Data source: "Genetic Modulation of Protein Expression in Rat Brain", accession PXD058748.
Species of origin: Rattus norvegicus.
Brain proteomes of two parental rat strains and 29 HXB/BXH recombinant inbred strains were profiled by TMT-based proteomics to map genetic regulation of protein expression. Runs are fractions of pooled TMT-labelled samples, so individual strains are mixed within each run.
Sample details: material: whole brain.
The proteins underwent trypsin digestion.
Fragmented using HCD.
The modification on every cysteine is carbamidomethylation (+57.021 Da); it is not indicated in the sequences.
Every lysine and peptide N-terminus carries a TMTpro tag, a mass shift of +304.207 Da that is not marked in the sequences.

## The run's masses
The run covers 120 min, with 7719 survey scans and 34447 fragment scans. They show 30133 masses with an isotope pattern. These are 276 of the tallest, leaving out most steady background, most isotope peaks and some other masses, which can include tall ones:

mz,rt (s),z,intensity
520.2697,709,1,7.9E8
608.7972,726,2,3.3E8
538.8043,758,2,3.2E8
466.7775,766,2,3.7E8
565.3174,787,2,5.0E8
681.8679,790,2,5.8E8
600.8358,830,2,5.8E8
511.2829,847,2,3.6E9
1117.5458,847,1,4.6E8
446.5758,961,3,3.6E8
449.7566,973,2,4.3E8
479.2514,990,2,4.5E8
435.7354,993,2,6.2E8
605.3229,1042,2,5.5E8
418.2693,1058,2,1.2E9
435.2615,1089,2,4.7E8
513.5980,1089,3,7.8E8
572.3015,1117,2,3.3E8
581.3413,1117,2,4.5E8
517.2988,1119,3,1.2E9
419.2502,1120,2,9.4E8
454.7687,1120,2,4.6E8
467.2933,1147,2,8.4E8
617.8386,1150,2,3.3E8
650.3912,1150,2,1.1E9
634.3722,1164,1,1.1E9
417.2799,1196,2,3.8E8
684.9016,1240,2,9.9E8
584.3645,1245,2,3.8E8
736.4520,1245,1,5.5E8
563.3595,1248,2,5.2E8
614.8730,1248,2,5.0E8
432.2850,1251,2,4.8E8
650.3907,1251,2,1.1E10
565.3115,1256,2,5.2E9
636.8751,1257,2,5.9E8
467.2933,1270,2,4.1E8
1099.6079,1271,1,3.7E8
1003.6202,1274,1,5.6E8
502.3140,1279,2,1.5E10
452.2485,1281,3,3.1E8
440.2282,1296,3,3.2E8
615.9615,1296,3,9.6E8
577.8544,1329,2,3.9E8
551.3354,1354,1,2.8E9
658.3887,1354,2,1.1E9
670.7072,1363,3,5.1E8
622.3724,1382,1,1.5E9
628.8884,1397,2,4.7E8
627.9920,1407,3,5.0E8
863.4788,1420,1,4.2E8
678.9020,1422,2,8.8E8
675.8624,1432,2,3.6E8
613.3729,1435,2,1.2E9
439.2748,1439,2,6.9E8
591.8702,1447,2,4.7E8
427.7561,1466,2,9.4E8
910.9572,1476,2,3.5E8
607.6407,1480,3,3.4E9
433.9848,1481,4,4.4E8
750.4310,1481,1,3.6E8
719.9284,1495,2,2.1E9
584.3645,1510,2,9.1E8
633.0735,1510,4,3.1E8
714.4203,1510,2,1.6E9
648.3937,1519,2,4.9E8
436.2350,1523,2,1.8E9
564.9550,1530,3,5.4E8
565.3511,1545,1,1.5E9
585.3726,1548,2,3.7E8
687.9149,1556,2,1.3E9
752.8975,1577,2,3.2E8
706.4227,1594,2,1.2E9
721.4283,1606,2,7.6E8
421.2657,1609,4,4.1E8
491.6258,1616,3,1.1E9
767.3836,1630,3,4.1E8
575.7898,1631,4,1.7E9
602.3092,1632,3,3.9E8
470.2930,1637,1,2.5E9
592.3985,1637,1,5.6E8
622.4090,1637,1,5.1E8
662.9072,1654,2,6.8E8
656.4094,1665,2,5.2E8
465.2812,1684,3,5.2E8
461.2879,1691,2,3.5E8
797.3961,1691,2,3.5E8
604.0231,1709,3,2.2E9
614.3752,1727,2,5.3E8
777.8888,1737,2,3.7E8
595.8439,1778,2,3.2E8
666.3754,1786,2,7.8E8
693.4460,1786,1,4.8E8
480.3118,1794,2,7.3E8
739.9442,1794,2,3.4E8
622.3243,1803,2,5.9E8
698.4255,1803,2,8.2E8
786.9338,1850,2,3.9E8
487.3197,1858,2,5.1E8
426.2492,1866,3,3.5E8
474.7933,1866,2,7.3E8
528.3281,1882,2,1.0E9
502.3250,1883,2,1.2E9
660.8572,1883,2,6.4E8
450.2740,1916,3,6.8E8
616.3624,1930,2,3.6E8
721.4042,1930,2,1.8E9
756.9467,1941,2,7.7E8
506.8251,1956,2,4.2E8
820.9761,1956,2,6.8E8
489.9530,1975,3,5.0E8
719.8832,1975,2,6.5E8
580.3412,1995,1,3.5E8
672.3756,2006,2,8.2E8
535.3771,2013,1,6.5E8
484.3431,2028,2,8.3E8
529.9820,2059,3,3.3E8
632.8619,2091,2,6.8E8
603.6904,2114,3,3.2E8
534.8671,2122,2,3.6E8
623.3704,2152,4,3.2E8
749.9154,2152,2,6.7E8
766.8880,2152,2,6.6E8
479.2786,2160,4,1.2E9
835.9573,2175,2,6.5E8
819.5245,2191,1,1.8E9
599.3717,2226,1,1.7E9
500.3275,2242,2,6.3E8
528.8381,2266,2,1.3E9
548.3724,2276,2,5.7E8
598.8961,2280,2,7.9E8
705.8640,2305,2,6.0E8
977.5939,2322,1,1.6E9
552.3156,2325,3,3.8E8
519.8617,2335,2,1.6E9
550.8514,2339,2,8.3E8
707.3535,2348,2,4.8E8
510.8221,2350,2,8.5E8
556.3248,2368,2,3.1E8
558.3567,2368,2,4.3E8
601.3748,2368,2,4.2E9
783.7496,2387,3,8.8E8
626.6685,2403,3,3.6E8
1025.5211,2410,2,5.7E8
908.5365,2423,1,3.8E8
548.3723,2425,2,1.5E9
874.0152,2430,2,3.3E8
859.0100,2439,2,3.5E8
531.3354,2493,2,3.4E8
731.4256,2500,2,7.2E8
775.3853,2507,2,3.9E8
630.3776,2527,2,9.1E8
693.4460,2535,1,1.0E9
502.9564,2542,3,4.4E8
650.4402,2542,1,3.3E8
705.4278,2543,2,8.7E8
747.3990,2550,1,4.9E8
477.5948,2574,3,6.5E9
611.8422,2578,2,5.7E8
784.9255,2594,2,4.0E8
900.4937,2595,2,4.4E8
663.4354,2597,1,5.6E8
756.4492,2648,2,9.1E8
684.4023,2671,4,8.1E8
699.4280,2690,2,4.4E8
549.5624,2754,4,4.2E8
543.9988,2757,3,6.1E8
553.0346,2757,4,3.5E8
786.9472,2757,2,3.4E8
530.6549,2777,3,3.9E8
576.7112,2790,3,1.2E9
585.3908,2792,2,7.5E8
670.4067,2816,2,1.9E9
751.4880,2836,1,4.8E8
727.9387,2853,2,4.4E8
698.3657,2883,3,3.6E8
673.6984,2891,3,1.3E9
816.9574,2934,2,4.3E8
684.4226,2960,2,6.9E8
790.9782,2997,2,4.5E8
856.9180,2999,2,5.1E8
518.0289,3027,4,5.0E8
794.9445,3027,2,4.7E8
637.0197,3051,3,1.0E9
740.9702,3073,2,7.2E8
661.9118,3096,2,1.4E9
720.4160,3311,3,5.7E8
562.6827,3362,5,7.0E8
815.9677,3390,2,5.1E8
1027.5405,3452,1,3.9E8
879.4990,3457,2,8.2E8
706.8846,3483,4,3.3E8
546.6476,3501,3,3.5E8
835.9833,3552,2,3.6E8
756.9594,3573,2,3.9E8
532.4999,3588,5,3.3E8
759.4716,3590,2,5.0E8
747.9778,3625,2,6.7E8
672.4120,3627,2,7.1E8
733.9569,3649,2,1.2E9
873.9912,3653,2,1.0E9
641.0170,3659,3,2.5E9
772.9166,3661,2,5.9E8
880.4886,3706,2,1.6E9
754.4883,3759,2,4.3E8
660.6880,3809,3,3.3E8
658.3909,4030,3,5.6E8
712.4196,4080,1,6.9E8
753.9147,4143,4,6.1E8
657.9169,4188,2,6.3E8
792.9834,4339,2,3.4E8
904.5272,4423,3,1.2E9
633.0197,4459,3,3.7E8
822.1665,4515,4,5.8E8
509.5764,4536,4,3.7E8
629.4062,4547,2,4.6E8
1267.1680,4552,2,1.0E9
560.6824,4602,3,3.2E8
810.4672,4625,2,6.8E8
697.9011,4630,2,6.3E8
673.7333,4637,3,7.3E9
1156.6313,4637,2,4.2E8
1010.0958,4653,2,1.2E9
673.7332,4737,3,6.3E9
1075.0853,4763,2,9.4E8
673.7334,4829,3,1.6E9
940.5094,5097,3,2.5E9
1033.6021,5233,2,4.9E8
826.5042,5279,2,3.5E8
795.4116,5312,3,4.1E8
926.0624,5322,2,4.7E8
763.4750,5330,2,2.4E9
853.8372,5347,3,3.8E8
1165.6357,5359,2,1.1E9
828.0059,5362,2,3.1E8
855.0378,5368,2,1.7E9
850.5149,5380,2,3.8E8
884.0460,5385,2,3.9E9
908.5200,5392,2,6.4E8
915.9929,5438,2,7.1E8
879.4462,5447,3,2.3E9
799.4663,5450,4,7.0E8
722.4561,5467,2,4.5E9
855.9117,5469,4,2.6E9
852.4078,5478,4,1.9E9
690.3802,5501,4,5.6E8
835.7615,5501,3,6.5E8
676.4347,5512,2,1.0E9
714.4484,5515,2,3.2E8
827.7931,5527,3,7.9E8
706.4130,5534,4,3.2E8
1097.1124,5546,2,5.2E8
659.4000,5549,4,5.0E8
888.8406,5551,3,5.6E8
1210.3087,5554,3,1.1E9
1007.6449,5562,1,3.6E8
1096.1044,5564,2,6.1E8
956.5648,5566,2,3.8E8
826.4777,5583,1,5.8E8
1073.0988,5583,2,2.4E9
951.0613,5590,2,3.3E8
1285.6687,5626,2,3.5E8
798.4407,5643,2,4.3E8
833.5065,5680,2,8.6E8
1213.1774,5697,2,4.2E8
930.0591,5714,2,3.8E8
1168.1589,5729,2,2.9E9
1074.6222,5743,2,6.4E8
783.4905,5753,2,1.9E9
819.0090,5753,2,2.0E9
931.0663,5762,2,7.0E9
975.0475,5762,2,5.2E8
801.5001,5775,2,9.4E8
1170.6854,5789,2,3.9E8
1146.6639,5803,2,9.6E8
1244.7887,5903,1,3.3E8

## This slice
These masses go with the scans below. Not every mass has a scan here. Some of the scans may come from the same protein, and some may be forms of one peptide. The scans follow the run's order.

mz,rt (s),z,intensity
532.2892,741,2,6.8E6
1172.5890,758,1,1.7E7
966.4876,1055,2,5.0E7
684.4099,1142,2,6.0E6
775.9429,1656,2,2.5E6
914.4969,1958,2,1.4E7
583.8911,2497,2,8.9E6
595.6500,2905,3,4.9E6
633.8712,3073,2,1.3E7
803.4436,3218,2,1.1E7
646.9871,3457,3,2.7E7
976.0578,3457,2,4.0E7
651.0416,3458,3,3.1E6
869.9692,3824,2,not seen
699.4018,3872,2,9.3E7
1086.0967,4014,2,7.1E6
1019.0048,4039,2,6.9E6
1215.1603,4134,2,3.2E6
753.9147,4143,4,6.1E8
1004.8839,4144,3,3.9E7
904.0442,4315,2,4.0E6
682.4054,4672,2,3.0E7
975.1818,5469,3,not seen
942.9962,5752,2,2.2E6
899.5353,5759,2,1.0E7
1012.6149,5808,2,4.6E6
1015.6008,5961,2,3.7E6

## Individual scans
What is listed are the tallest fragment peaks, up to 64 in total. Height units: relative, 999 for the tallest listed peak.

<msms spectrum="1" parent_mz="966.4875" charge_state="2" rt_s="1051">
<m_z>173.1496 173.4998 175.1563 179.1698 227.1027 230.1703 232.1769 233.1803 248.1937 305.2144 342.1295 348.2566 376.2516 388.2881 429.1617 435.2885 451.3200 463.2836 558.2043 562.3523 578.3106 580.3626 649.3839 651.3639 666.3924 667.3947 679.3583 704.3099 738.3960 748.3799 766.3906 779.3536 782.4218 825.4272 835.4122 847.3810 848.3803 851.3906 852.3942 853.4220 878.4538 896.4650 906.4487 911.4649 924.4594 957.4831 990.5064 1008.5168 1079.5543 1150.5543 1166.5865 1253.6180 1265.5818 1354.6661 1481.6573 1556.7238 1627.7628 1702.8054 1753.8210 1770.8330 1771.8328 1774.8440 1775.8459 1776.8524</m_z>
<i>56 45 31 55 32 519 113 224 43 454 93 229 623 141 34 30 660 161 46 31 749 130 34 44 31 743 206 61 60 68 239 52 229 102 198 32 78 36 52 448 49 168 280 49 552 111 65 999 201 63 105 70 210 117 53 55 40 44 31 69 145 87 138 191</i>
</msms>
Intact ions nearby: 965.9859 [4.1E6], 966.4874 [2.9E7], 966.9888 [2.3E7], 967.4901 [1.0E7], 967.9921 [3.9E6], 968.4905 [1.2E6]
Interpreted peaks: 451.3200 = y1 | 580.3626 = y2 | 667.3947 = y3 | 782.4218 = y4 | 911.4649 = y5 | 1008.5168 = y6 | 1079.5543 = y7 | 1166.5865 = y8 | 1253.6180 = y9 | 1354.6661 = y10 | 1556.7238 = y12 | 376.2516 = b1 | 463.2836 = b2 | 578.3106 = b3 | 679.3583 = b4 | 766.3906 = b5 | 853.4220 = b6 | 924.4594 = b7 | 1150.5543 = b9 | 1265.5818 = b10 | 1481.6573 = b12 | 562.3523 = y2-H2O | 649.3839 = y3-H2O | 990.5064 = y6-H2O | 748.3799 = b5-H2O | 835.4122 = b6-H2O | 906.4487 = b7-H2O | 348.2566 = a1 | 435.2885 = a2 | 651.3639 = a4 | 738.3960 = a5 | 825.4272 = a6 | 896.4650 = a7 | 957.4831 = precursor-H2O++ | 227.1027 = int PE | 342.1295 = int PED | 429.1617 = int PEDS | 558.2043 = int PEDSE | 305.2144 = tag ion
Best match: ASDTSSAPEDSEK
Estimated confidence: 99%

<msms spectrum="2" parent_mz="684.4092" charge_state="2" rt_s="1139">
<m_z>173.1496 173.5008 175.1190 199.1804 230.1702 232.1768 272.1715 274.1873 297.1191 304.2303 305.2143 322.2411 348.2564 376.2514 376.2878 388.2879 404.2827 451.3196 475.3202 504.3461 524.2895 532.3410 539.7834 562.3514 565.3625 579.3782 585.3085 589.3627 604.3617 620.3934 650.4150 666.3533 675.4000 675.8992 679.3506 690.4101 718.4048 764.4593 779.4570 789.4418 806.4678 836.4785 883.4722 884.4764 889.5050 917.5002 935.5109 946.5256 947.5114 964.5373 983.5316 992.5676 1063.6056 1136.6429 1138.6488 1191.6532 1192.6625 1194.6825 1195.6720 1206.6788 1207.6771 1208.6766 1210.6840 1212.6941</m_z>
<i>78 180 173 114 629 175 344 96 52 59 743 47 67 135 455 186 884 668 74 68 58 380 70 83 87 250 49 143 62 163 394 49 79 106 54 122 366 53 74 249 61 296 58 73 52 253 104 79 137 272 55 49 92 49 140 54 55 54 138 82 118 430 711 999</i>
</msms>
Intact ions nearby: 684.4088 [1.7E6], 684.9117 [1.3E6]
Interpreted peaks: 451.3196 = y1 | 579.3782 = y2 | 650.4150 = y3 | 779.4570 = y4 | 836.4785 = y5 | 964.5373 = y6 | 404.2827 = b1 | 532.3410 = b2 | 589.3627 = b3 | 718.4048 = b4 | 789.4418 = b5 | 917.5002 = b6 | 562.3514 = y2-NH3 | 946.5256 = y6-H2O | 947.5114 = y6-NH3 | 376.2878 = a1 | 504.3461 = a2 | 690.4101 = a4 | 889.5050 = a6 | 675.4000 = precursor-H2O++ | 675.8992 = precursor-NH3++ | 305.2143 = tag ion
Best match: VQGEAQK
Estimated confidence: 95%

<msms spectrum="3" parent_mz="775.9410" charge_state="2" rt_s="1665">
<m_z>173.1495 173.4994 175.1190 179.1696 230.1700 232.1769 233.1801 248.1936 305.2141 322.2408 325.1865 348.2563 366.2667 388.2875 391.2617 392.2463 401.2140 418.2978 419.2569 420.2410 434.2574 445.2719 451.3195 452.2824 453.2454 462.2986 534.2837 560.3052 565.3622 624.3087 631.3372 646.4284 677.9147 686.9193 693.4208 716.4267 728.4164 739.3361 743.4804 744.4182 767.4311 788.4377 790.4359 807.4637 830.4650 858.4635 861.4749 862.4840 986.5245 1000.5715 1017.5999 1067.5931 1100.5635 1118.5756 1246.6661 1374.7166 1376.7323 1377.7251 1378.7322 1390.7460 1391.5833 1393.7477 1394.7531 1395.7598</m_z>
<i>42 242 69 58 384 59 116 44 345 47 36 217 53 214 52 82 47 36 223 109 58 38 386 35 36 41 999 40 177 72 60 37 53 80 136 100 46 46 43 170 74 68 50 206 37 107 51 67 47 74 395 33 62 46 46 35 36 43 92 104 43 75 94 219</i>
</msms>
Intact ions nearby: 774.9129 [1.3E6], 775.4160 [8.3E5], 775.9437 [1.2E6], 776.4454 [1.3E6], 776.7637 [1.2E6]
Interpreted peaks: 451.3195 = y1 | 565.3622 = y2 | 693.4208 = y3 | 807.4637 = y4 | 1017.5999 = y6 | 419.2569 = b1 | 534.2837 = b2 | 631.3372 = b3 | 744.4182 = b4 | 858.4635 = b5 | 986.5245 = b6 | 1100.5635 = b7 | 790.4359 = y4-NH3 | 1000.5715 = y6-NH3 | 391.2617 = a1 | 716.4267 = a4 | 830.4650 = a5 | 767.4311 = precursor-NH3++ | 325.1865 = int PLN | 453.2454 = int PLNQ | 305.2141 = tag ion
Best match: NDPLNQNK
Estimated confidence: 99%

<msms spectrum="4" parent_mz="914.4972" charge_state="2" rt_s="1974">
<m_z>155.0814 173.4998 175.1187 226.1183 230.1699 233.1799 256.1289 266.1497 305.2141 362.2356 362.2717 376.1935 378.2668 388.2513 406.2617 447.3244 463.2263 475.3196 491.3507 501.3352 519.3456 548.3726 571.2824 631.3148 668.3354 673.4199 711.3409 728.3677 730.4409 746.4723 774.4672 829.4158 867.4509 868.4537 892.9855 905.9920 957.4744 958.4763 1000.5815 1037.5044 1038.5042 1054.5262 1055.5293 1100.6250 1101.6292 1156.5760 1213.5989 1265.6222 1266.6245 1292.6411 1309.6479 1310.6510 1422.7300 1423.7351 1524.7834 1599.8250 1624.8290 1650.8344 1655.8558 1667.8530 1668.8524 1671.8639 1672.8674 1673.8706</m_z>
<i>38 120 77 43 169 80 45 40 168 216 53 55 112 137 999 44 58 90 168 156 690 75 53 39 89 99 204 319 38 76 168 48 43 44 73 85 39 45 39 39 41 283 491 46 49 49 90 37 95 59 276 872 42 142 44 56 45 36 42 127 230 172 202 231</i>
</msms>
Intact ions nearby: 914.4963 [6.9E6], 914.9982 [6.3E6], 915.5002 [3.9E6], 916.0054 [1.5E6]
Interpreted peaks: 175.1187 = y1 | 376.1935 = y4 | 463.2263 = y5 | 631.3148 = y7 | 728.3677 = y8 | 829.4158 = y9 | 957.4744 = y11 | 1054.5262 = y12 | 1309.6479 = y15 | 1422.7300 = y16 | 406.2617 = b1 | 519.3456 = b2 | 673.4199 = b4 | 774.4672 = b5 | 1100.6250 = b9 | 711.3409 = y8-NH3 | 1037.5044 = y12-NH3 | 501.3352 = b2-H2O | 378.2668 = a1 | 491.3507 = a2 | 746.4723 = a5 | 905.9920 = precursor-NH3++ | 155.0814 = int PG | 226.1183 = int PGA | 256.1289 = int PGT | 266.1497 = int PPA | 305.2141 = tag ion | 958.4763 = y11 isotope | 1038.5042 = y12-NH3 isotope | 1101.6292 = b9 isotope
Best match: TLPGTPGATPPASGGSR
Estimated confidence: 99%

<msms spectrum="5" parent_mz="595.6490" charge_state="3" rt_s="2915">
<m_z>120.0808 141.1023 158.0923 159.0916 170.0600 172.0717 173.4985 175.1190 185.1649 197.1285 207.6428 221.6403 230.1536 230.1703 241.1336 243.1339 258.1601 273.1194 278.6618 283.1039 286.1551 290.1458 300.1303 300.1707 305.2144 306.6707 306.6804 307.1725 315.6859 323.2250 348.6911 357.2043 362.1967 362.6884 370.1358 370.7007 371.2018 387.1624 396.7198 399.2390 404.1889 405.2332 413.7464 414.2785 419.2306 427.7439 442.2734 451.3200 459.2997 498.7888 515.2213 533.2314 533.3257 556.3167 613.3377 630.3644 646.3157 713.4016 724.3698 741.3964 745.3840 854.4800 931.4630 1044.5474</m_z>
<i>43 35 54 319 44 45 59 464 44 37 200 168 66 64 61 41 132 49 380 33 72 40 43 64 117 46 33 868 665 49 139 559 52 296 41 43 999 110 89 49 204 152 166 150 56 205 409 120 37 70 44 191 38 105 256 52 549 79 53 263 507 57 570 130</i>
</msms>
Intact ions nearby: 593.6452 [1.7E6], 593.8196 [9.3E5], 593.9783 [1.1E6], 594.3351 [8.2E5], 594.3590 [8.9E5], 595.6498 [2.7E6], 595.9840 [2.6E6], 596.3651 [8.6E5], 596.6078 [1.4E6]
Interpreted peaks: 175.1190 = y1 | 290.1458 = y2 | 404.1889 = y3 | 533.2314 = y4 | 646.3157 = y5 | 745.3840 = y6 | 931.4630 = y7 | 1044.5474 = y8 | 442.2734 = b1 | 221.6403 = b1++ | 556.3167 = b2 | 278.6618 = b2++ | 613.3377 = b3 | 307.1725 = b3++ | 741.3964 = b4 | 371.2018 = b4++ | 854.4800 = b5 | 427.7439 = b5++ | 158.0923 = y1-NH3 | 273.1194 = y2-NH3 | 387.1624 = y3-NH3 | 515.2213 = y4-H2O | 724.3698 = b4-NH3 | 362.1967 = b4-H2O++ | 362.6884 = b4-NH3++ | 419.2306 = b5-NH3++ | 414.2785 = a1 | 713.4016 = a4 | 172.0717 = int NG | 243.1339 = int LE | 258.1601 = int WV-CO | 286.1551 = int WV | 300.1303 = int NGQ | 300.1707 = int IW | 399.2390 = int IWV | 159.0916 = immonium W | 305.2144 = tag ion
Best match: HNGQIWVLENDR
Estimated confidence: 99%

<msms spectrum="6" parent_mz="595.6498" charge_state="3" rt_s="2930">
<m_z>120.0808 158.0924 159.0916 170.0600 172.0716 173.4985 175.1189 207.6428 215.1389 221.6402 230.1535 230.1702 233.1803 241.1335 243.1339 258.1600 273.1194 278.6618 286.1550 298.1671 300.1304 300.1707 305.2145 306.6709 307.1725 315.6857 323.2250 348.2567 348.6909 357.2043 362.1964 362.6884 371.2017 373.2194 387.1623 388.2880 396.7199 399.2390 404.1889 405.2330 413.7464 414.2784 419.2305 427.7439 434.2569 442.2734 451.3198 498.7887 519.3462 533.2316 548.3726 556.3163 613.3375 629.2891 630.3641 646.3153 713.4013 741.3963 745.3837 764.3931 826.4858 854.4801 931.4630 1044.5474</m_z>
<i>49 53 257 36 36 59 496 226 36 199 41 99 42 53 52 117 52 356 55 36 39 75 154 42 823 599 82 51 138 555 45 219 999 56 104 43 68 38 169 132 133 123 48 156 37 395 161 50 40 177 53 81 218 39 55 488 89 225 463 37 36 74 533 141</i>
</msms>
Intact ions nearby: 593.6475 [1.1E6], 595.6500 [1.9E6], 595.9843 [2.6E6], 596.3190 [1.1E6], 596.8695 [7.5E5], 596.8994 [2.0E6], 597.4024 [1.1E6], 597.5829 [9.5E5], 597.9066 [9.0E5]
The same precursor as scan 5 and at about the same time. Shared peaks include scan 5's b5++, y1, y3, y4, y5, y6, y7 and y8.
Interpreted peaks: 175.1189 = y1 | 404.1889 = y3 | 533.2316 = y4 | 646.3153 = y5 | 745.3837 = y6 | 931.4630 = y7 | 1044.5474 = y8 | 442.2734 = b1 | 221.6402 = b1++ | 556.3163 = b2 | 278.6618 = b2++ | 613.3375 = b3 | 307.1725 = b3++ | 741.3963 = b4 | 371.2017 = b4++ | 854.4801 = b5 | 427.7439 = b5++ | 158.0924 = y1-NH3 | 273.1194 = y2-NH3 | 387.1623 = y3-NH3 | 629.2891 = y5-NH3 | 298.1671 = b3-H2O++ | 362.1964 = b4-H2O++ | 362.6884 = b4-NH3++ | 419.2305 = b5-NH3++ | 414.2784 = a1 | 713.4013 = a4 | 826.4858 = a5 | 172.0716 = int NG | 215.1389 = int LE-CO | 243.1339 = int LE | 258.1600 = int WV-CO | 286.1550 = int WV | 300.1304 = int NGQ | 300.1707 = int IW | 399.2390 = int IWV | 159.0916 = immonium W | 305.2145 = tag ion
Best match: HNGQIWVLENDR
Estimated confidence: 99%

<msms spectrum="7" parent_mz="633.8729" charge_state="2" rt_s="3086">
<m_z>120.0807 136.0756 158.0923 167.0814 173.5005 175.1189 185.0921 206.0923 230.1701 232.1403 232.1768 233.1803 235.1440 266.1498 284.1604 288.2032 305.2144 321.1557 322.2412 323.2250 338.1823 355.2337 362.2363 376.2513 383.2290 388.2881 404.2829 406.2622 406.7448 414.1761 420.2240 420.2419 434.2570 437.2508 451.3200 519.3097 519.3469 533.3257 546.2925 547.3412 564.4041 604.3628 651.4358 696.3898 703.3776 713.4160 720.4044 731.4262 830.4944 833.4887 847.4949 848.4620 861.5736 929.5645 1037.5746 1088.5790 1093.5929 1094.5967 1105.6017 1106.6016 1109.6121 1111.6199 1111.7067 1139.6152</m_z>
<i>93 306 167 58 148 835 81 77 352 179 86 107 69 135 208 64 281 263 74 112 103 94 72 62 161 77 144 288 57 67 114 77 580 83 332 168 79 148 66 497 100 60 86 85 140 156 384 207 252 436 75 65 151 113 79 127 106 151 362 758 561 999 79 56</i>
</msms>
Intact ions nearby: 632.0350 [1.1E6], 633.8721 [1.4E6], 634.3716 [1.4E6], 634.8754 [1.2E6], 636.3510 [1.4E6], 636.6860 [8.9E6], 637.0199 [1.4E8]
Interpreted peaks: 175.1189 = y1 | 338.1823 = y2 | 437.2508 = y3 | 720.4044 = y6 | 833.4887 = y7 | 434.2570 = b1 | 547.3412 = b2 | 731.4262 = b4 | 830.4944 = b5 | 929.5645 = b6 | 158.0923 = y1-NH3 | 321.1557 = y2-NH3 | 420.2240 = y3-NH3 | 703.3776 = y6-NH3 | 713.4160 = b4-H2O | 406.2622 = a1 | 519.3469 = a2 | 266.1498 = int PSV-H2O | 284.1604 = int PSV | 383.2290 = int PSVV | 546.2925 = int PSVVY | 136.0756 = immonium Y | 305.2144 = tag ion
Best match: EIPSVVYR
Estimated confidence: 99%

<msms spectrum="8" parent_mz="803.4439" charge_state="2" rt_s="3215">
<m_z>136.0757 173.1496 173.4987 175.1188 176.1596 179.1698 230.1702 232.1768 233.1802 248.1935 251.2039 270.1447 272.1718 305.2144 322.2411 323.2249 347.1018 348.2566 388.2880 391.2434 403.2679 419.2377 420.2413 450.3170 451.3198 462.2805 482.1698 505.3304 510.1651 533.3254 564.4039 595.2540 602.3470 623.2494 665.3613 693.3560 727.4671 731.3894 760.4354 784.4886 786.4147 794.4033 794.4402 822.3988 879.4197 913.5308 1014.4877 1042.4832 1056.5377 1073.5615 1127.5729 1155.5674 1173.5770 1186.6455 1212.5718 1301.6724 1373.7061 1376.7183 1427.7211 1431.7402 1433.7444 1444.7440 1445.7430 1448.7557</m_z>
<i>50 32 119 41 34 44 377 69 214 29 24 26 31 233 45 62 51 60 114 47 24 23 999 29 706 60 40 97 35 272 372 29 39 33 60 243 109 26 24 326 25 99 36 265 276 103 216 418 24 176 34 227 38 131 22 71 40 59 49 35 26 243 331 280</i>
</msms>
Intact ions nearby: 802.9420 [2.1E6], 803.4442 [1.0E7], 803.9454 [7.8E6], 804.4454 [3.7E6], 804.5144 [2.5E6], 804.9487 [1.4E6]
Interpreted peaks: 451.3198 = y1 | 564.4039 = y2 | 727.4671 = y3 | 784.4886 = y4 | 913.5308 = y5 | 1073.5615 = y6 | 1186.6455 = y7 | 420.2413 = b1 | 533.3254 = b2 | 693.3560 = b3 | 822.3988 = b4 | 879.4197 = b5 | 1042.4832 = b6 | 1155.5674 = b7 | 1056.5377 = y6-NH3 | 505.3304 = a2 | 665.3613 = a3 | 794.4033 = a4 | 1014.4877 = a6 | 1127.5729 = a7 | 794.4402 = precursor-H2O++ | 347.1018 = int CEG | 510.1651 = int CEGY | 136.0757 = immonium Y | 305.2144 = tag ion
Best match: DICEGYLK
Estimated confidence: 99%

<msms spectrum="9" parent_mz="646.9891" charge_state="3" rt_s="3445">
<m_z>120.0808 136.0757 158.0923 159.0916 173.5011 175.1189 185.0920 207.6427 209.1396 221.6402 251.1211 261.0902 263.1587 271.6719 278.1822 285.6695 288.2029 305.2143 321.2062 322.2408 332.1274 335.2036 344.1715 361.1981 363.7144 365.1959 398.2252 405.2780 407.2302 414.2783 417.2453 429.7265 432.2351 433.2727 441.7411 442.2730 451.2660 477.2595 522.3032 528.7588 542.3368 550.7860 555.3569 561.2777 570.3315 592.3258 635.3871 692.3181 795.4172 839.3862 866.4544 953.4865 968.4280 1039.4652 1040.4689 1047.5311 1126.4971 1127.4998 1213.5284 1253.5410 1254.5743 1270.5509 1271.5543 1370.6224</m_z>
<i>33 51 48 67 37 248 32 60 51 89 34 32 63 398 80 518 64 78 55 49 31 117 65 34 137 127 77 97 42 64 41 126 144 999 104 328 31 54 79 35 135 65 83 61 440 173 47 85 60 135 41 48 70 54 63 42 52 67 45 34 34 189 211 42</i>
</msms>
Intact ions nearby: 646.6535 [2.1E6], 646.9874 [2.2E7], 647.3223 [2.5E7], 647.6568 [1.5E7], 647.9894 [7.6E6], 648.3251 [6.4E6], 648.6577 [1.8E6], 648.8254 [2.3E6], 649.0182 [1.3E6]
Interpreted peaks: 175.1189 = y1 | 361.1981 = y2 | 432.2351 = y3 | 561.2777 = y4 | 692.3181 = y5 | 839.3862 = y6 | 968.4280 = y7 | 1039.4652 = y8 | 1126.4971 = y9 | 1213.5284 = y10 | 1270.5509 = y11 | 433.2727 = b1 | 570.3315 = b2 | 285.6695 = b2++ | 335.2036 = b3++ | 363.7144 = b4++ | 407.2302 = b5++ | 550.7860 = b8++ | 158.0923 = y1-NH3 | 344.1715 = y2-NH3 | 398.2252 = b5-H2O++ | 441.7411 = b6-H2O++ | 477.2595 = b7-H2O++ | 405.2780 = a1 | 542.3368 = a2 | 261.0902 = int ME | 332.1274 = int MEA | 120.0808 = immonium F | 159.0916 = immonium W | 305.2143 = tag ion | 1040.4689 = y8 isotope | 1127.4998 = y9 isotope | 1271.5543 = y11 isotope
Best match: QHVGSSAEFMEAWR
Estimated confidence: 99%

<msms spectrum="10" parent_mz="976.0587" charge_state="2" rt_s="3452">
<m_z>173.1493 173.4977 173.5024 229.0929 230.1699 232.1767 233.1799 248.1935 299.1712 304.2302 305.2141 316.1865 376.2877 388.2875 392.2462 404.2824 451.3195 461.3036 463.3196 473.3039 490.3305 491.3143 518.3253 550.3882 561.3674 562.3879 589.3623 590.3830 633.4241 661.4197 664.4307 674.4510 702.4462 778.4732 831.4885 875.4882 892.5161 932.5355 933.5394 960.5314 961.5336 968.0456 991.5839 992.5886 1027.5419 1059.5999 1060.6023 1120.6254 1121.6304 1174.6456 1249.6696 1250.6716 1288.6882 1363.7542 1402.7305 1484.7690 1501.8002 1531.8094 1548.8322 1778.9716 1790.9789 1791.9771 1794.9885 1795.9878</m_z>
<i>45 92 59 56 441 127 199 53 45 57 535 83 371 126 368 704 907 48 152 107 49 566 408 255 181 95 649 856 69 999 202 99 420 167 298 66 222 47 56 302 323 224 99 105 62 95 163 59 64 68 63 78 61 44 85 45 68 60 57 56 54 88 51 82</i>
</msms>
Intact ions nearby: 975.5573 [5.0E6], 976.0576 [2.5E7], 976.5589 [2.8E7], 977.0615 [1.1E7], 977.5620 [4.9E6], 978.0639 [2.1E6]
Interpreted peaks: 451.3195 = y1 | 550.3882 = y2 | 664.4307 = y3 | 778.4732 = y4 | 892.5161 = y5 | 991.5839 = y6 | 1120.6254 = y7 | 1249.6696 = y8 | 404.2824 = b1 | 518.3253 = b2 | 589.3623 = b3 | 702.4462 = b4 | 831.4885 = b5 | 960.5314 = b6 | 1059.5999 = b7 | 875.4882 = y5-NH3 | 376.2877 = a1 | 490.3305 = a2 | 561.3674 = a3 | 674.4510 = a4 | 932.5355 = a6 | 229.0929 = int NN | 299.1712 = int NAI | 305.2141 = tag ion | 961.5336 = b6 isotope | 992.5886 = y6 isotope | 1121.6304 = y7 isotope | 1250.6716 = y8 isotope
Best match: VNAIEEVNNNVK
Estimated confidence: 99%

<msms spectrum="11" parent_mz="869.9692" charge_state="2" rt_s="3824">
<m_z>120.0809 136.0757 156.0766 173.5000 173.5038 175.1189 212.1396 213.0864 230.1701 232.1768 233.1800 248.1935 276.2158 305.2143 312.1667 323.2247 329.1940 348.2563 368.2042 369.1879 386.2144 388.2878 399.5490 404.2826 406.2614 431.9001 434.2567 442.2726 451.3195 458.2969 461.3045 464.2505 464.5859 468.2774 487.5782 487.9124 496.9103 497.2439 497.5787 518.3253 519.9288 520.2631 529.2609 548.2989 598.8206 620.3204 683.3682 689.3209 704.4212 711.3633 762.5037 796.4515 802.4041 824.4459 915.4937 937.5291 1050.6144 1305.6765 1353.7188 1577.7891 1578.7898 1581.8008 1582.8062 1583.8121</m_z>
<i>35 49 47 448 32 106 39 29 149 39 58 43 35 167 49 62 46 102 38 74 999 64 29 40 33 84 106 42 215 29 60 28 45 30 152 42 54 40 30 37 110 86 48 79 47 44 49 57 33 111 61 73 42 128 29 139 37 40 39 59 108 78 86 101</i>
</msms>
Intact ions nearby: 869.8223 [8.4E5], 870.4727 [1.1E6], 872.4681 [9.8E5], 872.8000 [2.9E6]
Interpreted peaks: 175.1189 = y1 | 329.1940 = y3 | 386.2144 = y4 | 689.3209 = y7 | 802.4041 = y8 | 915.4937 = y9 | 1305.6765 = y12 | 434.2567 = b1 | 548.2989 = b2 | 711.3633 = b3 | 824.4459 = b4 | 937.5291 = b5 | 1050.6144 = b6 | 1353.7188 = b9 | 312.1667 = y3-NH3 | 368.2042 = y4-H2O | 369.1879 = y4-NH3 | 406.2614 = a1 | 683.3682 = a3 | 796.4515 = a4 | 136.0757 = immonium Y | 305.2143 = tag ion
Best match: ENYILLSTDGPGR
Estimated confidence: 99%

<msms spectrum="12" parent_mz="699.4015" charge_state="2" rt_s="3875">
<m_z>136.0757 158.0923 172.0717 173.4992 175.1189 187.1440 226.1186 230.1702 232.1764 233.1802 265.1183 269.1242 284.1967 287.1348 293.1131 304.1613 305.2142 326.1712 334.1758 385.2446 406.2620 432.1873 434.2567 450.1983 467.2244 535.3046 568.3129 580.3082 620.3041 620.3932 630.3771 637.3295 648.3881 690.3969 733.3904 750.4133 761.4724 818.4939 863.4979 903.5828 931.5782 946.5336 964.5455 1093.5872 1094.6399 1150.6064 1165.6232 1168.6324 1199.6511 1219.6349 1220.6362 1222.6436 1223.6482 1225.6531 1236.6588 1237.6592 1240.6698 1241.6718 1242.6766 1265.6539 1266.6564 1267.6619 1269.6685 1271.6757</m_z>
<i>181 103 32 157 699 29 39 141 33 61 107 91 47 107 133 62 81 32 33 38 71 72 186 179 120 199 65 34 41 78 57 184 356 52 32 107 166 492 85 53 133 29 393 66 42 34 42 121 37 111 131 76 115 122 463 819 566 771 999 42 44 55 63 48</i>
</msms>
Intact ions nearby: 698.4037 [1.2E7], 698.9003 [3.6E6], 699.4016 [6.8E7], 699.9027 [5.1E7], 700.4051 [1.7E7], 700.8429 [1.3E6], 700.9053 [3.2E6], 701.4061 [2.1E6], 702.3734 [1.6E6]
Interpreted peaks: 175.1189 = y1 | 304.1613 = y2 | 467.2244 = y3 | 580.3082 = y4 | 637.3295 = y5 | 750.4133 = y6 | 863.4979 = y7 | 964.5455 = y8 | 434.2567 = b1 | 535.3046 = b2 | 648.3881 = b3 | 761.4724 = b4 | 818.4939 = b5 | 931.5782 = b6 | 1094.6399 = b7 | 158.0923 = y1-NH3 | 287.1348 = y2-NH3 | 450.1983 = y3-NH3 | 620.3041 = y5-NH3 | 733.3904 = y6-NH3 | 946.5336 = y8-H2O | 630.3771 = b3-H2O | 406.2620 = a1 | 620.3932 = a3 | 903.5828 = a6 | 690.3969 = precursor-H2O++ | 265.1183 = int YE-CO | 284.1967 = int LIG | 293.1131 = int YE | 334.1758 = int GIY | 385.2446 = int TLIG | 136.0757 = immonium Y | 305.2142 = tag ion
Best match: ETLIGIYER
Estimated confidence: 99%

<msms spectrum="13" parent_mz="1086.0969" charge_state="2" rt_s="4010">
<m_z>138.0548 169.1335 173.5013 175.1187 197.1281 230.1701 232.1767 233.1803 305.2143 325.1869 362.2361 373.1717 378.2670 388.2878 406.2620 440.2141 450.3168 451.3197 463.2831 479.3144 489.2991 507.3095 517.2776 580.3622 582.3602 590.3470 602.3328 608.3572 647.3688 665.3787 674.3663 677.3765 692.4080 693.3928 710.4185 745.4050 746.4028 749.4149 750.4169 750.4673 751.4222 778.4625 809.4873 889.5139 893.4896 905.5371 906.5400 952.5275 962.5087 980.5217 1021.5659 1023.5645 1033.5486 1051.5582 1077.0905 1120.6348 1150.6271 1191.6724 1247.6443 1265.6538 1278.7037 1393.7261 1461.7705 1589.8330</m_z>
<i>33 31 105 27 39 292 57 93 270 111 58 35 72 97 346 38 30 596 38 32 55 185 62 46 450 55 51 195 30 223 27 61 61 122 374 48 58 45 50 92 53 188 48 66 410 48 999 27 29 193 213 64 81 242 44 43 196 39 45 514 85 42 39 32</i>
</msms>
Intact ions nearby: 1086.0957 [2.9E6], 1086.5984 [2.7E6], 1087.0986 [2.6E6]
Interpreted peaks: 451.3197 = y1 | 582.3602 = y2 | 710.4185 = y3 | 809.4873 = y4 | 906.5400 = y5 | 1021.5659 = y6 | 1120.6348 = y7 | 1191.6724 = y8 | 1278.7037 = y9 | 1393.7261 = y10 | 406.2620 = b1 | 507.3095 = b2 | 608.3572 = b3 | 665.3787 = b4 | 778.4625 = b5 | 893.4896 = b6 | 980.5217 = b7 | 1051.5582 = b8 | 1150.6271 = b9 | 1265.6538 = b10 | 1461.7705 = b12 | 1589.8330 = b13 | 692.4080 = y3-H2O | 693.3928 = y3-NH3 | 889.5139 = y5-NH3 | 745.4050 = y11-NH3++ | 489.2991 = b2-H2O | 590.3470 = b3-H2O | 647.3688 = b4-H2O | 962.5087 = b7-H2O | 1033.5486 = b8-H2O | 1247.6443 = b10-H2O | 378.2670 = a1 | 479.3144 = a2 | 580.3622 = a3 | 750.4673 = a5 | 952.5275 = a7 | 1023.5645 = a8 | 1077.0905 = precursor-H2O++ | 169.1335 = int PV-CO | 197.1281 = int PV | 325.1869 = int PVQ | 373.1717 = int GLDS | 440.2141 = int DPVQ | 305.2143 = tag ion
Best match: TTTGLDSAVDPVQMK
Estimated confidence: 99%

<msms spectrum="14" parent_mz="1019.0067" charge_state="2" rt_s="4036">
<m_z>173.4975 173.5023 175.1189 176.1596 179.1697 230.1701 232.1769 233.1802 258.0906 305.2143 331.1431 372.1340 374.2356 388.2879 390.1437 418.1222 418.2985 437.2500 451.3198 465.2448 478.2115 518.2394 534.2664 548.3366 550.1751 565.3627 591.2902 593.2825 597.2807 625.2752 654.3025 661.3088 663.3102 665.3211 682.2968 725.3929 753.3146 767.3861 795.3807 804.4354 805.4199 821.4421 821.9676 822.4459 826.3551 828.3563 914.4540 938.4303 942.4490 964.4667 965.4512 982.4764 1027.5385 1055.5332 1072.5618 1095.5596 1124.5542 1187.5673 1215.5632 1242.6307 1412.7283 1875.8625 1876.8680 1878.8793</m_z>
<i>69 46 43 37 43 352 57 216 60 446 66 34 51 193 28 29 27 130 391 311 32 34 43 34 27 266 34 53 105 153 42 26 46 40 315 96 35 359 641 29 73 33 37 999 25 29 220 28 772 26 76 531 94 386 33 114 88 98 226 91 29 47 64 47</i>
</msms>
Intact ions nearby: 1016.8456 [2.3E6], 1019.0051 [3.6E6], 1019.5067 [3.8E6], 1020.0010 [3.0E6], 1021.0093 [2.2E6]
Interpreted peaks: 451.3198 = y1 | 565.3627 = y2 | 725.3929 = y3 | 822.4459 = y4 | 982.4764 = y5 | 1095.5596 = y6 | 1242.6307 = y7 | 1412.7283 = y9 | 465.2448 = b1 | 625.2752 = b2 | 682.2968 = b3 | 795.3807 = b4 | 942.4490 = b5 | 1055.5332 = b6 | 1215.5632 = b7 | 548.3366 = y2-NH3 | 804.4354 = y4-H2O | 805.4199 = y4-NH3 | 965.4512 = y5-NH3 | 437.2500 = a1 | 597.2807 = a2 | 654.3025 = a3 | 767.3861 = a4 | 914.4540 = a5 | 1027.5385 = a6 | 1187.5673 = a7 | 258.0906 = int CP | 331.1431 = int CGL | 372.1340 = int PCN | 418.1222 = int CPC | 478.2115 = int CGLF | 518.2394 = int FICP | 305.2143 = tag ion
Best match: CCGLFICPCNK
Estimated confidence: 99%

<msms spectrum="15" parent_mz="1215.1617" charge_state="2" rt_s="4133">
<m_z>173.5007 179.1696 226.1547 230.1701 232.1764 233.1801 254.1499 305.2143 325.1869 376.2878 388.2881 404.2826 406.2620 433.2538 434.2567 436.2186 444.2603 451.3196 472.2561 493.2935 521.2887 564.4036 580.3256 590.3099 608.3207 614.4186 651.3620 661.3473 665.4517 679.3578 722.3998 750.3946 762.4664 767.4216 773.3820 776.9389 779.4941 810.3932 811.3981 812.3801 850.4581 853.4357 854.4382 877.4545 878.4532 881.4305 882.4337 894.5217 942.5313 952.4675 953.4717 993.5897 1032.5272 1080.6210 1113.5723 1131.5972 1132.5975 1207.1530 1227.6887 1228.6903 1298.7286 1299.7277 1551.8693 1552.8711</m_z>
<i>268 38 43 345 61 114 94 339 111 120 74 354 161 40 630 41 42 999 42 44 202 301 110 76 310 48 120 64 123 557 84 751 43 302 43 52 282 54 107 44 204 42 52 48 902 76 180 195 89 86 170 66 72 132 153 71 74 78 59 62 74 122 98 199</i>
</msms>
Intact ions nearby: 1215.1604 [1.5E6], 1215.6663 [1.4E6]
Interpreted peaks: 451.3196 = y1 | 564.4036 = y2 | 665.4517 = y3 | 779.4941 = y4 | 894.5217 = y5 | 993.5897 = y6 | 1080.6210 = y7 | 1227.6887 = y8 | 1298.7286 = y9 | 1551.8693 = y12 | 434.2567 = b1 | 521.2887 = b2 | 608.3207 = b3 | 679.3578 = b4 | 750.3946 = b5 | 878.4532 = b6 | 1032.5272 = b8 | 1131.5972 = b9 | 762.4664 = y4-NH3 | 590.3099 = b3-H2O | 661.3473 = b4-H2O | 406.2620 = a1 | 493.2935 = a2 | 580.3256 = a3 | 651.3620 = a4 | 722.3998 = a5 | 850.4581 = a6 | 254.1499 = int PGV | 325.1869 = int PGVA | 472.2561 = int PGVAF | 305.2143 = tag ion | 1132.5975 = b9 isotope | 1228.6903 = y8 isotope
Best match: ESSAAQPGVAFSVDNTIK
Estimated confidence: 99%

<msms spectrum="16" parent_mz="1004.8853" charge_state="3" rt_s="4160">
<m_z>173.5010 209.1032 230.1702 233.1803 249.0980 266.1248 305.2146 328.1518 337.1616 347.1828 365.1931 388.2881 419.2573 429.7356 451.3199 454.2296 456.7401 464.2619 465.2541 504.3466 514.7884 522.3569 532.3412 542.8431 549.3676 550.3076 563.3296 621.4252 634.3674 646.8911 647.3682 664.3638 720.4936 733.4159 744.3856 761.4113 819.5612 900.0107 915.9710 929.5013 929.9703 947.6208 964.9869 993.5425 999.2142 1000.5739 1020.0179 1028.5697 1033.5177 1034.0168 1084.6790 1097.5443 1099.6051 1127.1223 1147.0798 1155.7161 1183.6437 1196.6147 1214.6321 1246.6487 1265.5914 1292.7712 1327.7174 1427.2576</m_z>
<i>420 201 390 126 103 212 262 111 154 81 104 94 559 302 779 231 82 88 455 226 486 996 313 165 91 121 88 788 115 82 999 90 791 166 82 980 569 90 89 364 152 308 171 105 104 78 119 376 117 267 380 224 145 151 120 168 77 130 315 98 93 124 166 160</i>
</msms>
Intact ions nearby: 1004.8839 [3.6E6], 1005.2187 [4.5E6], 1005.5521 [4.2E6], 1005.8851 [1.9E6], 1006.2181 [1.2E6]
Interpreted peaks: 451.3199 = y1 | 522.3569 = y2 | 621.4252 = y3 | 720.4936 = y4 | 819.5612 = y5 | 947.6208 = y6 | 1084.6790 = y7 | 542.8431 = y7++ | 1155.7161 = y8 | 1292.7712 = y9 | 646.8911 = y9++ | 900.0107 = y13++ | 1183.6437 = y19++ | 419.2573 = b1 | 532.3412 = b2 | 647.3682 = b3 | 761.4113 = b4 | 929.5013 = b6 | 1028.5697 = b7 | 1099.6051 = b8 | 1214.6321 = b9 | 1327.7174 = b10 | 964.9869 = b15++ | 1033.5177 = b16++ | 1097.5443 = b17++ | 1147.0798 = b18++ | 1196.6147 = b19++ | 744.3856 = b4-NH3 | 504.3466 = a2 | 733.4159 = a4 | 1000.5739 = a7 | 999.2142 = precursor-NH3+++ | 209.1032 = int HA | 266.1248 = int HQ | 337.1616 = int AHQ | 365.1931 = int HQV | 454.2296 = int PAVAD | 464.2619 = int HQVV | 305.2146 = tag ion | 1034.0168 = b16++ isotope
Best match: NIDNPAVADIYTEHAHQVVVAK
Estimated confidence: 99%

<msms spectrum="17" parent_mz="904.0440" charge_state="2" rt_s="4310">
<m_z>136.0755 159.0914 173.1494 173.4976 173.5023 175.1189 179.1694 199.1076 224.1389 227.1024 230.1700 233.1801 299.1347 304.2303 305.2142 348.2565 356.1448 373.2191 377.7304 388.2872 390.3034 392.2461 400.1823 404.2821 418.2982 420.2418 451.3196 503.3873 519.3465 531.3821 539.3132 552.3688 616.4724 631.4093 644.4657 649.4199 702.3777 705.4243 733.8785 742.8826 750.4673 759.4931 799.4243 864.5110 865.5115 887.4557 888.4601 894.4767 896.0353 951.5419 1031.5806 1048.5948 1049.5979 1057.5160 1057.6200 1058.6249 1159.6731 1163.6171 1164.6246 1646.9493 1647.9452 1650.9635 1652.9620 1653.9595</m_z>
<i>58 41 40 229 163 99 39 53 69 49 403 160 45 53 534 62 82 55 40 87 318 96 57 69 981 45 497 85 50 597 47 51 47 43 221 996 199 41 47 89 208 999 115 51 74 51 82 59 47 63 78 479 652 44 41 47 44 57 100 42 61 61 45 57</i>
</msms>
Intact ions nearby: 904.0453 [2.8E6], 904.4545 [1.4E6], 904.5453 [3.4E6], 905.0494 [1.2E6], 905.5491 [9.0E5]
Interpreted peaks: 451.3196 = y1 | 552.3688 = y2 | 649.4199 = y3 | 750.4673 = y4 | 864.5110 = y5 | 951.5419 = y6 | 1048.5948 = y7 | 1163.6171 = y8 | 418.2982 = b1 | 531.3821 = b2 | 644.4657 = b3 | 759.4931 = b4 | 1057.6200 = b7 | 631.4093 = y3-H2O | 390.3034 = a1 | 503.3873 = a2 | 616.4724 = a3 | 199.1076 = int TP | 299.1347 = int PSN | 400.1823 = int PSNT | 305.2142 = tag ion | 1058.6249 = b7 isotope
Best match: LLLDPSNTPTK
Estimated confidence: 99%

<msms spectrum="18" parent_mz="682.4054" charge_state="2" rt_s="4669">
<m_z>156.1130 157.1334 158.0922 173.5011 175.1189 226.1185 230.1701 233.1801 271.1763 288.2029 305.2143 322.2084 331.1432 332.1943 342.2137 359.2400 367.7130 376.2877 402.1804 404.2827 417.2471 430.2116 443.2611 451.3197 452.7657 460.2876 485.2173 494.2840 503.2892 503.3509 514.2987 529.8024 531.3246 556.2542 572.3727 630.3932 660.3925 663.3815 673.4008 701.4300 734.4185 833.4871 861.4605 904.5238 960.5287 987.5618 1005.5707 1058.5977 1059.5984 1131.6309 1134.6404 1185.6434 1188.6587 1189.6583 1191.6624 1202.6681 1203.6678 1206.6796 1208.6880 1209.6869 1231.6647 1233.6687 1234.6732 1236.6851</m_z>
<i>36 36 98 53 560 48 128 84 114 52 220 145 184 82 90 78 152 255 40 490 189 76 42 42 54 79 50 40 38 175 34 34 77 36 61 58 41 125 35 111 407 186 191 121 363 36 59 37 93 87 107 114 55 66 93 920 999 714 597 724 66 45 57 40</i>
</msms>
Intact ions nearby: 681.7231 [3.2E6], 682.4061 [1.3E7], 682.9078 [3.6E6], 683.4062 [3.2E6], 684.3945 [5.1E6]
Interpreted peaks: 175.1189 = y1 | 288.2029 = y2 | 359.2400 = y3 | 460.2876 = y4 | 531.3246 = y5 | 630.3932 = y6 | 701.4300 = y7 | 861.4605 = y8 | 960.5287 = y9 | 404.2827 = b1 | 503.3509 = b2 | 663.3815 = b3 | 734.4185 = b4 | 833.4871 = b5 | 904.5238 = b6 | 1005.5707 = b7 | 158.0922 = y1-NH3 | 271.1763 = y2-NH3 | 342.2137 = y3-NH3 | 443.2611 = y4-NH3 | 514.2987 = y5-NH3 | 987.5618 = b7-H2O | 1058.5977 = b8-H2O | 376.2877 = a1 | 673.4008 = precursor-H2O++ | 331.1432 = int VCA | 402.1804 = int CAVA | 430.2116 = int VCAV | 305.2143 = tag ion
Best match: VVCAVATALR
Estimated confidence: 99%

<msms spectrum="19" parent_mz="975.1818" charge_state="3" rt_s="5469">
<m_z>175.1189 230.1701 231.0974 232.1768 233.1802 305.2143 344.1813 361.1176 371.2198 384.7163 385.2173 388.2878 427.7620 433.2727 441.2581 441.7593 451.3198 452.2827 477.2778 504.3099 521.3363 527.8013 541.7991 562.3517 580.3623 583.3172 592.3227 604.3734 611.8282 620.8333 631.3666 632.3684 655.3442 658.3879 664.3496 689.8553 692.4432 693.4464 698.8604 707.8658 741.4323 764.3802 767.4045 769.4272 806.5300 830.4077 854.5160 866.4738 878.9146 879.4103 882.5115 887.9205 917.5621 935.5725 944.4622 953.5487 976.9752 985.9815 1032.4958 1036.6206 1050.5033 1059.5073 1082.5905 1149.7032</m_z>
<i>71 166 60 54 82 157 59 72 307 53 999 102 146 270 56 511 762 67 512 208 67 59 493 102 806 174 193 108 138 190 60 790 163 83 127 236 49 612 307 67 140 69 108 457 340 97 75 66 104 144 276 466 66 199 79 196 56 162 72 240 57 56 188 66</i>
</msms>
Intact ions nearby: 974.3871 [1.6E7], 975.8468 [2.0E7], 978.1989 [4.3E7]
Interpreted peaks: 451.3198 = y1 | 580.3623 = y2 | 693.4464 = y3 | 806.5300 = y4 | 935.5725 = y5 | 1036.6206 = y6 | 1149.7032 = y7 | 433.2727 = b1 | 504.3099 = b2 | 632.3684 = b3 | 769.4272 = b4 | 385.2173 = b4++ | 882.5115 = b5 | 441.7593 = b5++ | 953.5487 = b6 | 477.2778 = b6++ | 1082.5905 = b7 | 541.7991 = b7++ | 592.3227 = b8++ | 620.8333 = b9++ | 664.3496 = b10++ | 707.8658 = b11++ | 830.4077 = b13++ | 887.9205 = b14++ | 944.4622 = b15++ | 1059.5073 = b17++ | 562.3517 = y2-H2O | 917.5621 = y5-H2O | 583.3172 = b8-H2O++ | 611.8282 = b9-H2O++ | 655.3442 = b10-H2O++ | 698.8604 = b11-H2O++ | 764.3802 = b12-H2O++ | 878.9146 = b14-H2O++ | 879.4103 = b14-NH3++ | 1050.5033 = b17-H2O++ | 604.3734 = a3 | 741.4323 = a4 | 854.5160 = a5 | 231.0974 = int ET | 344.1813 = int LTE | 361.1176 = int MND | 305.2143 = tag ion
Best match: QAQHLAETGSSMNDLTELLEK
Estimated confidence: 99%

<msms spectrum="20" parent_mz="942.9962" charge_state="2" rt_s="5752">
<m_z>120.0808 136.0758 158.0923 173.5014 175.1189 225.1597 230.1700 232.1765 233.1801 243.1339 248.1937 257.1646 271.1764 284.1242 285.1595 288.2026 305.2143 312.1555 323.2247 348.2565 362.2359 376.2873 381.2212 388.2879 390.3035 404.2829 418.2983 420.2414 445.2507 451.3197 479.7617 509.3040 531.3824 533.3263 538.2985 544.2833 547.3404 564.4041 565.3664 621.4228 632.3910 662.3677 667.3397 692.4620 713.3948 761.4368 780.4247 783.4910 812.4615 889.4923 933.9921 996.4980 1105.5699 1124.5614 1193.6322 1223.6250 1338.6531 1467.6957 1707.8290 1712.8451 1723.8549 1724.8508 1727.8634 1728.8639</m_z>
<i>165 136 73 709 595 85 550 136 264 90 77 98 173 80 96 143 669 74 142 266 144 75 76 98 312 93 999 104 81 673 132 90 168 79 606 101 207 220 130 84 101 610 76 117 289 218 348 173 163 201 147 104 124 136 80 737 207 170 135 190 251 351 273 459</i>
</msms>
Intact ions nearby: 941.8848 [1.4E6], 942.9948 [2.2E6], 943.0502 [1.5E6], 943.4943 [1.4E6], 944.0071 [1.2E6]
Interpreted peaks: 175.1189 = y1 | 288.2026 = y2 | 538.2985 = y4 | 667.3397 = y5 | 780.4247 = y6 | 996.4980 = y8 | 1124.5614 = y9 | 1223.6250 = y10 | 1338.6531 = y11 | 1467.6957 = y12 | 418.2983 = b1 | 547.3404 = b2 | 662.3677 = b3 | 761.4368 = b4 | 889.4923 = b5 | 1105.5699 = b7 | 158.0923 = y1-NH3 | 271.1764 = y2-NH3 | 390.3035 = a1 | 933.9921 = precursor-H2O++ | 243.1339 = int EI | 136.0758 = immonium Y | 305.2143 = tag ion
Best match: LEDVQSEIESYLR
Estimated confidence: 99%

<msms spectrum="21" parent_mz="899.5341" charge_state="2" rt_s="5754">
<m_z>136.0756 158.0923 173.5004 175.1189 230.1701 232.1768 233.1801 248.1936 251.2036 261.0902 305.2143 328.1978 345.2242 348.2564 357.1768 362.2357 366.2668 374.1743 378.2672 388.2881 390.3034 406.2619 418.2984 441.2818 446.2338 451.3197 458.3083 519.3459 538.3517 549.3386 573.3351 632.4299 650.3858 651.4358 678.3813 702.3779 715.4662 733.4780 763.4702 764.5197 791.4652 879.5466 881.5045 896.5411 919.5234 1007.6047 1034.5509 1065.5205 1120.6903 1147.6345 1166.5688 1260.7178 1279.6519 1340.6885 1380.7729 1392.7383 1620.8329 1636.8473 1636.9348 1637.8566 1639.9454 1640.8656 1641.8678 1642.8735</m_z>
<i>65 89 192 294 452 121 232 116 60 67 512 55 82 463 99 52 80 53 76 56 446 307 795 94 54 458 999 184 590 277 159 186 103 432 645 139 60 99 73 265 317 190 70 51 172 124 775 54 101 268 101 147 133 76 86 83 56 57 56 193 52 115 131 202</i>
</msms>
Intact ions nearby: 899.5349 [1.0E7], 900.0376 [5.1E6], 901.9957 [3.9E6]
Interpreted peaks: 451.3197 = y1 | 538.3517 = y2 | 651.4358 = y3 | 764.5197 = y4 | 879.5466 = y5 | 1007.6047 = y6 | 1120.6903 = y7 | 1380.7729 = y9 | 418.2984 = b1 | 549.3386 = b2 | 678.3813 = b3 | 791.4652 = b4 | 919.5234 = b5 | 1034.5509 = b6 | 1147.6345 = b7 | 1260.7178 = b8 | 390.3034 = a1 | 650.3858 = a3 | 763.4702 = a4 | 261.0902 = int ME | 357.1768 = int LQD | 374.1743 = int MEL | 305.2143 = tag ion
Best match: IMELQDILSK
Estimated confidence: 99%
Likely also present: TILTYAEEDLGLR (2+), giving 175.1189 = y1 | 345.2242 = y3 | 458.3083 = y4 | 519.3459 = b2 | 573.3351 = y5 | 632.4299 = b3 | 702.3779 = y6 | 733.4780 = b4 | 896.5411 = b5 | 1065.5205 = y9 | 1166.5688 = y10 | 1279.6519 = y11 | 1340.6885 = b9 | 1392.7383 = y12

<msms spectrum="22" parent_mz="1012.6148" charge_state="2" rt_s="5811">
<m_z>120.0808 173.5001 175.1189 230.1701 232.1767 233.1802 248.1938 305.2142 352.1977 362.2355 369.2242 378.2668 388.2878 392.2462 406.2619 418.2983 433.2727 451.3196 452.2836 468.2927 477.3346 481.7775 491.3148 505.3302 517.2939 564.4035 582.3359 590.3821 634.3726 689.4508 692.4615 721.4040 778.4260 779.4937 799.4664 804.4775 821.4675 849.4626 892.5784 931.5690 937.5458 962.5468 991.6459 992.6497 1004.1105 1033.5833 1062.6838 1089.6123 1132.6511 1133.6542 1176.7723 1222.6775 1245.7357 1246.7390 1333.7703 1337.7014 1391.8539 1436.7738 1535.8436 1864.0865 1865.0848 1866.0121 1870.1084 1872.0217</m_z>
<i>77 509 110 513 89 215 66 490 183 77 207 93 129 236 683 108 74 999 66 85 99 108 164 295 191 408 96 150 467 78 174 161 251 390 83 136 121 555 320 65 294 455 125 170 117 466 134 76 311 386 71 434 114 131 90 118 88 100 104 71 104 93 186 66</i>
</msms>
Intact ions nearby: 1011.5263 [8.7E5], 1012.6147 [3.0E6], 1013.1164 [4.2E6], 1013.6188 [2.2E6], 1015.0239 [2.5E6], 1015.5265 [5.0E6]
Interpreted peaks: 451.3196 = y1 | 564.4035 = y2 | 692.4615 = y3 | 779.4937 = y4 | 892.5784 = y5 | 991.6459 = y6 | 1062.6838 = y7 | 406.2619 = b1 | 505.3302 = b2 | 634.3726 = b3 | 721.4040 = b4 | 778.4260 = b5 | 849.4626 = b6 | 962.5468 = b7 | 1033.5833 = b8 | 1132.6511 = b9 | 1245.7357 = b10 | 378.2668 = a1 | 477.3346 = a2 | 821.4675 = a6 | 1004.1105 = precursor-NH3++ | 305.2142 = tag ion | 1133.6542 = b9 isotope | 1246.7390 = b10 isotope
Best match: TVESGALAVLSQLK
Estimated confidence: 99%

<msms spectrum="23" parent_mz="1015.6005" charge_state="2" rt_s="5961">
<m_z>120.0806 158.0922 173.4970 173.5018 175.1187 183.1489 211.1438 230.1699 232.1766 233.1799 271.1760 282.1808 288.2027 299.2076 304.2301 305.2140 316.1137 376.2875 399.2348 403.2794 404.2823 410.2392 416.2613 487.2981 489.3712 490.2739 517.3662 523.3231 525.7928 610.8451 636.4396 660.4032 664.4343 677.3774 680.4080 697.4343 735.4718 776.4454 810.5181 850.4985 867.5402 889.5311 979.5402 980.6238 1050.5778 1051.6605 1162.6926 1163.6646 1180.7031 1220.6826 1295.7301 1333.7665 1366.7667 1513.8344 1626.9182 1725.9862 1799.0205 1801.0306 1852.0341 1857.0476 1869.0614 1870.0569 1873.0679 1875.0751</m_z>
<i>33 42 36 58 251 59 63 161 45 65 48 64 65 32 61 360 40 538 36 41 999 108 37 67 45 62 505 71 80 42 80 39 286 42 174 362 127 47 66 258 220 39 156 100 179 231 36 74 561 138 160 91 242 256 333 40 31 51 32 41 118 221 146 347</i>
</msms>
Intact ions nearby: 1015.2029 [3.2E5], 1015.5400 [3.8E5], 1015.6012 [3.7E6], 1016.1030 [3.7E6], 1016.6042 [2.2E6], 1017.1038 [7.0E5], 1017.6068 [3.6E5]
Interpreted peaks: 175.1187 = y1 | 288.2027 = y2 | 416.2613 = y3 | 487.2981 = y4 | 697.4343 = y6 | 810.5181 = y7 | 867.5402 = y8 | 980.6238 = y9 | 1051.6605 = y10 | 1180.7031 = y11 | 1295.7301 = y12 | 1366.7667 = y13 | 1513.8344 = y14 | 1626.9182 = y15 | 404.2823 = b1 | 517.3662 = b2 | 664.4343 = b3 | 735.4718 = b4 | 850.4985 = b5 | 979.5402 = b6 | 1050.5778 = b7 | 1163.6646 = b8 | 1220.6826 = b9 | 1333.7665 = b10 | 158.0922 = y1-NH3 | 271.1760 = y2-NH3 | 399.2348 = y3-NH3 | 680.4080 = y6-NH3 | 1162.6926 = y11-H2O | 1725.9862 = b14-NH3 | 376.2875 = a1 | 489.3712 = a2 | 636.4396 = a3 | 183.1489 = int LP-CO | 211.1438 = int LP | 282.1808 = int PLA | 316.1137 = int ADE | 410.2392 = int PLAQ | 523.3231 = int PLAQL | 120.0806 = immonium F | 305.2140 = tag ion
Best match: VLFADEALGLPLAQLR
Estimated confidence: 99%

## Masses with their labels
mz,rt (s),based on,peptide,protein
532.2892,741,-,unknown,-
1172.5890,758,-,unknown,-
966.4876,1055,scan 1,ASDTSSAPEDSEK,Slc20a2
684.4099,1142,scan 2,VQGEAQK,Iqsec1 (or a close relative)
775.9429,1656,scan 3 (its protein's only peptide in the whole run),NDPLNQNK,"RCG46680, isoform CRA_b (A6IY09) (rests on one peptide)"
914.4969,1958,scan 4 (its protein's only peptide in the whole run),TLPGTPGATPPASGGSR,Dmwd (rests on one peptide)
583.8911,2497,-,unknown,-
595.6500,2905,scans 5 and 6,HNGQIWVLENDR,Nell2
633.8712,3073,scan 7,EIPSVVYR,Shoc2
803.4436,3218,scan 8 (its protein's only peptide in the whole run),DICEGYLK,Arhgef9 (rests on one peptide)
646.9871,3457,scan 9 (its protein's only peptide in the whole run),QHVGSSAEFMEAWR,Calb2 (rests on one peptide)
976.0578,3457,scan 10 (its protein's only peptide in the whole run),VNAIEEVNNNVK,Gga1 (rests on one peptide)
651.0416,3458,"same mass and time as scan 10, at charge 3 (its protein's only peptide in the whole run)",VNAIEEVNNNVK,Gga1 (rests on one peptide)
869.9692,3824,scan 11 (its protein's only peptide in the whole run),ENYILLSTDGPGR,Phykpl (rests on one peptide)
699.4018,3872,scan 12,ETLIGIYER,Iqsec1
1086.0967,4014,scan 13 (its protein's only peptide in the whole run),TTTGLDSAVDPVQMK,Yme1l1 (rests on one peptide)
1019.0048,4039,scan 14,CCGLFICPCNK,a variant or close relative of Snap25
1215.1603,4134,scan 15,ESSAAQPGVAFSVDNTIK,Shoc2
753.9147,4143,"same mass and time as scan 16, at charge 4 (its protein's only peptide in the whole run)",NIDNPAVADIYTEHAHQVVVAK,Wdr1 (rests on one peptide)
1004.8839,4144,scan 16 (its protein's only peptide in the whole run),NIDNPAVADIYTEHAHQVVVAK,Wdr1 (rests on one peptide)
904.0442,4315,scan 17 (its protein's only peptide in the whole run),LLLDPSNTPTK,Lamtor1 (rests on one peptide)
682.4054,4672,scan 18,VVCAVATALR,Ctnnd2
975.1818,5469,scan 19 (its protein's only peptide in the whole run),QAQHLAETGSSMNDLTELLEK,Skic3 (rests on one peptide)
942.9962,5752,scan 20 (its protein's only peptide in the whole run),LEDVQSEIESYLR,Lacc1 (rests on one peptide)
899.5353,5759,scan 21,IMELQDILSK,Nell2
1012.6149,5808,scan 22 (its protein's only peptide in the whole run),TVESGALAVLSQLK,Islr2 (rests on one peptide)
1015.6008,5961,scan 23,VLFADEALGLPLAQLR,Ppp1r3f

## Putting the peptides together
- Scans 2 and 12: 2 peptides of IQ motif and SEC7 domain-containing protein 1 (Iqsec1, A0A0G2JUG7). These scans cover residues 616-622 and 697-705 of its 962 residues. 1 of the peptides could also come from a close relative.
- Scans 5, 6 and 21: 2 peptides of Protein kinase C-binding protein NELL2 (Nell2, Q62918). These scans cover residues 244-253 and 651-662 of its 819 residues.
- Scans 7 and 15: 2 peptides of Leucine-rich repeat protein SHOC-2 (Shoc2, Q6AYI5). These scans cover residues 56-73 and 183-190 of its 582 residues.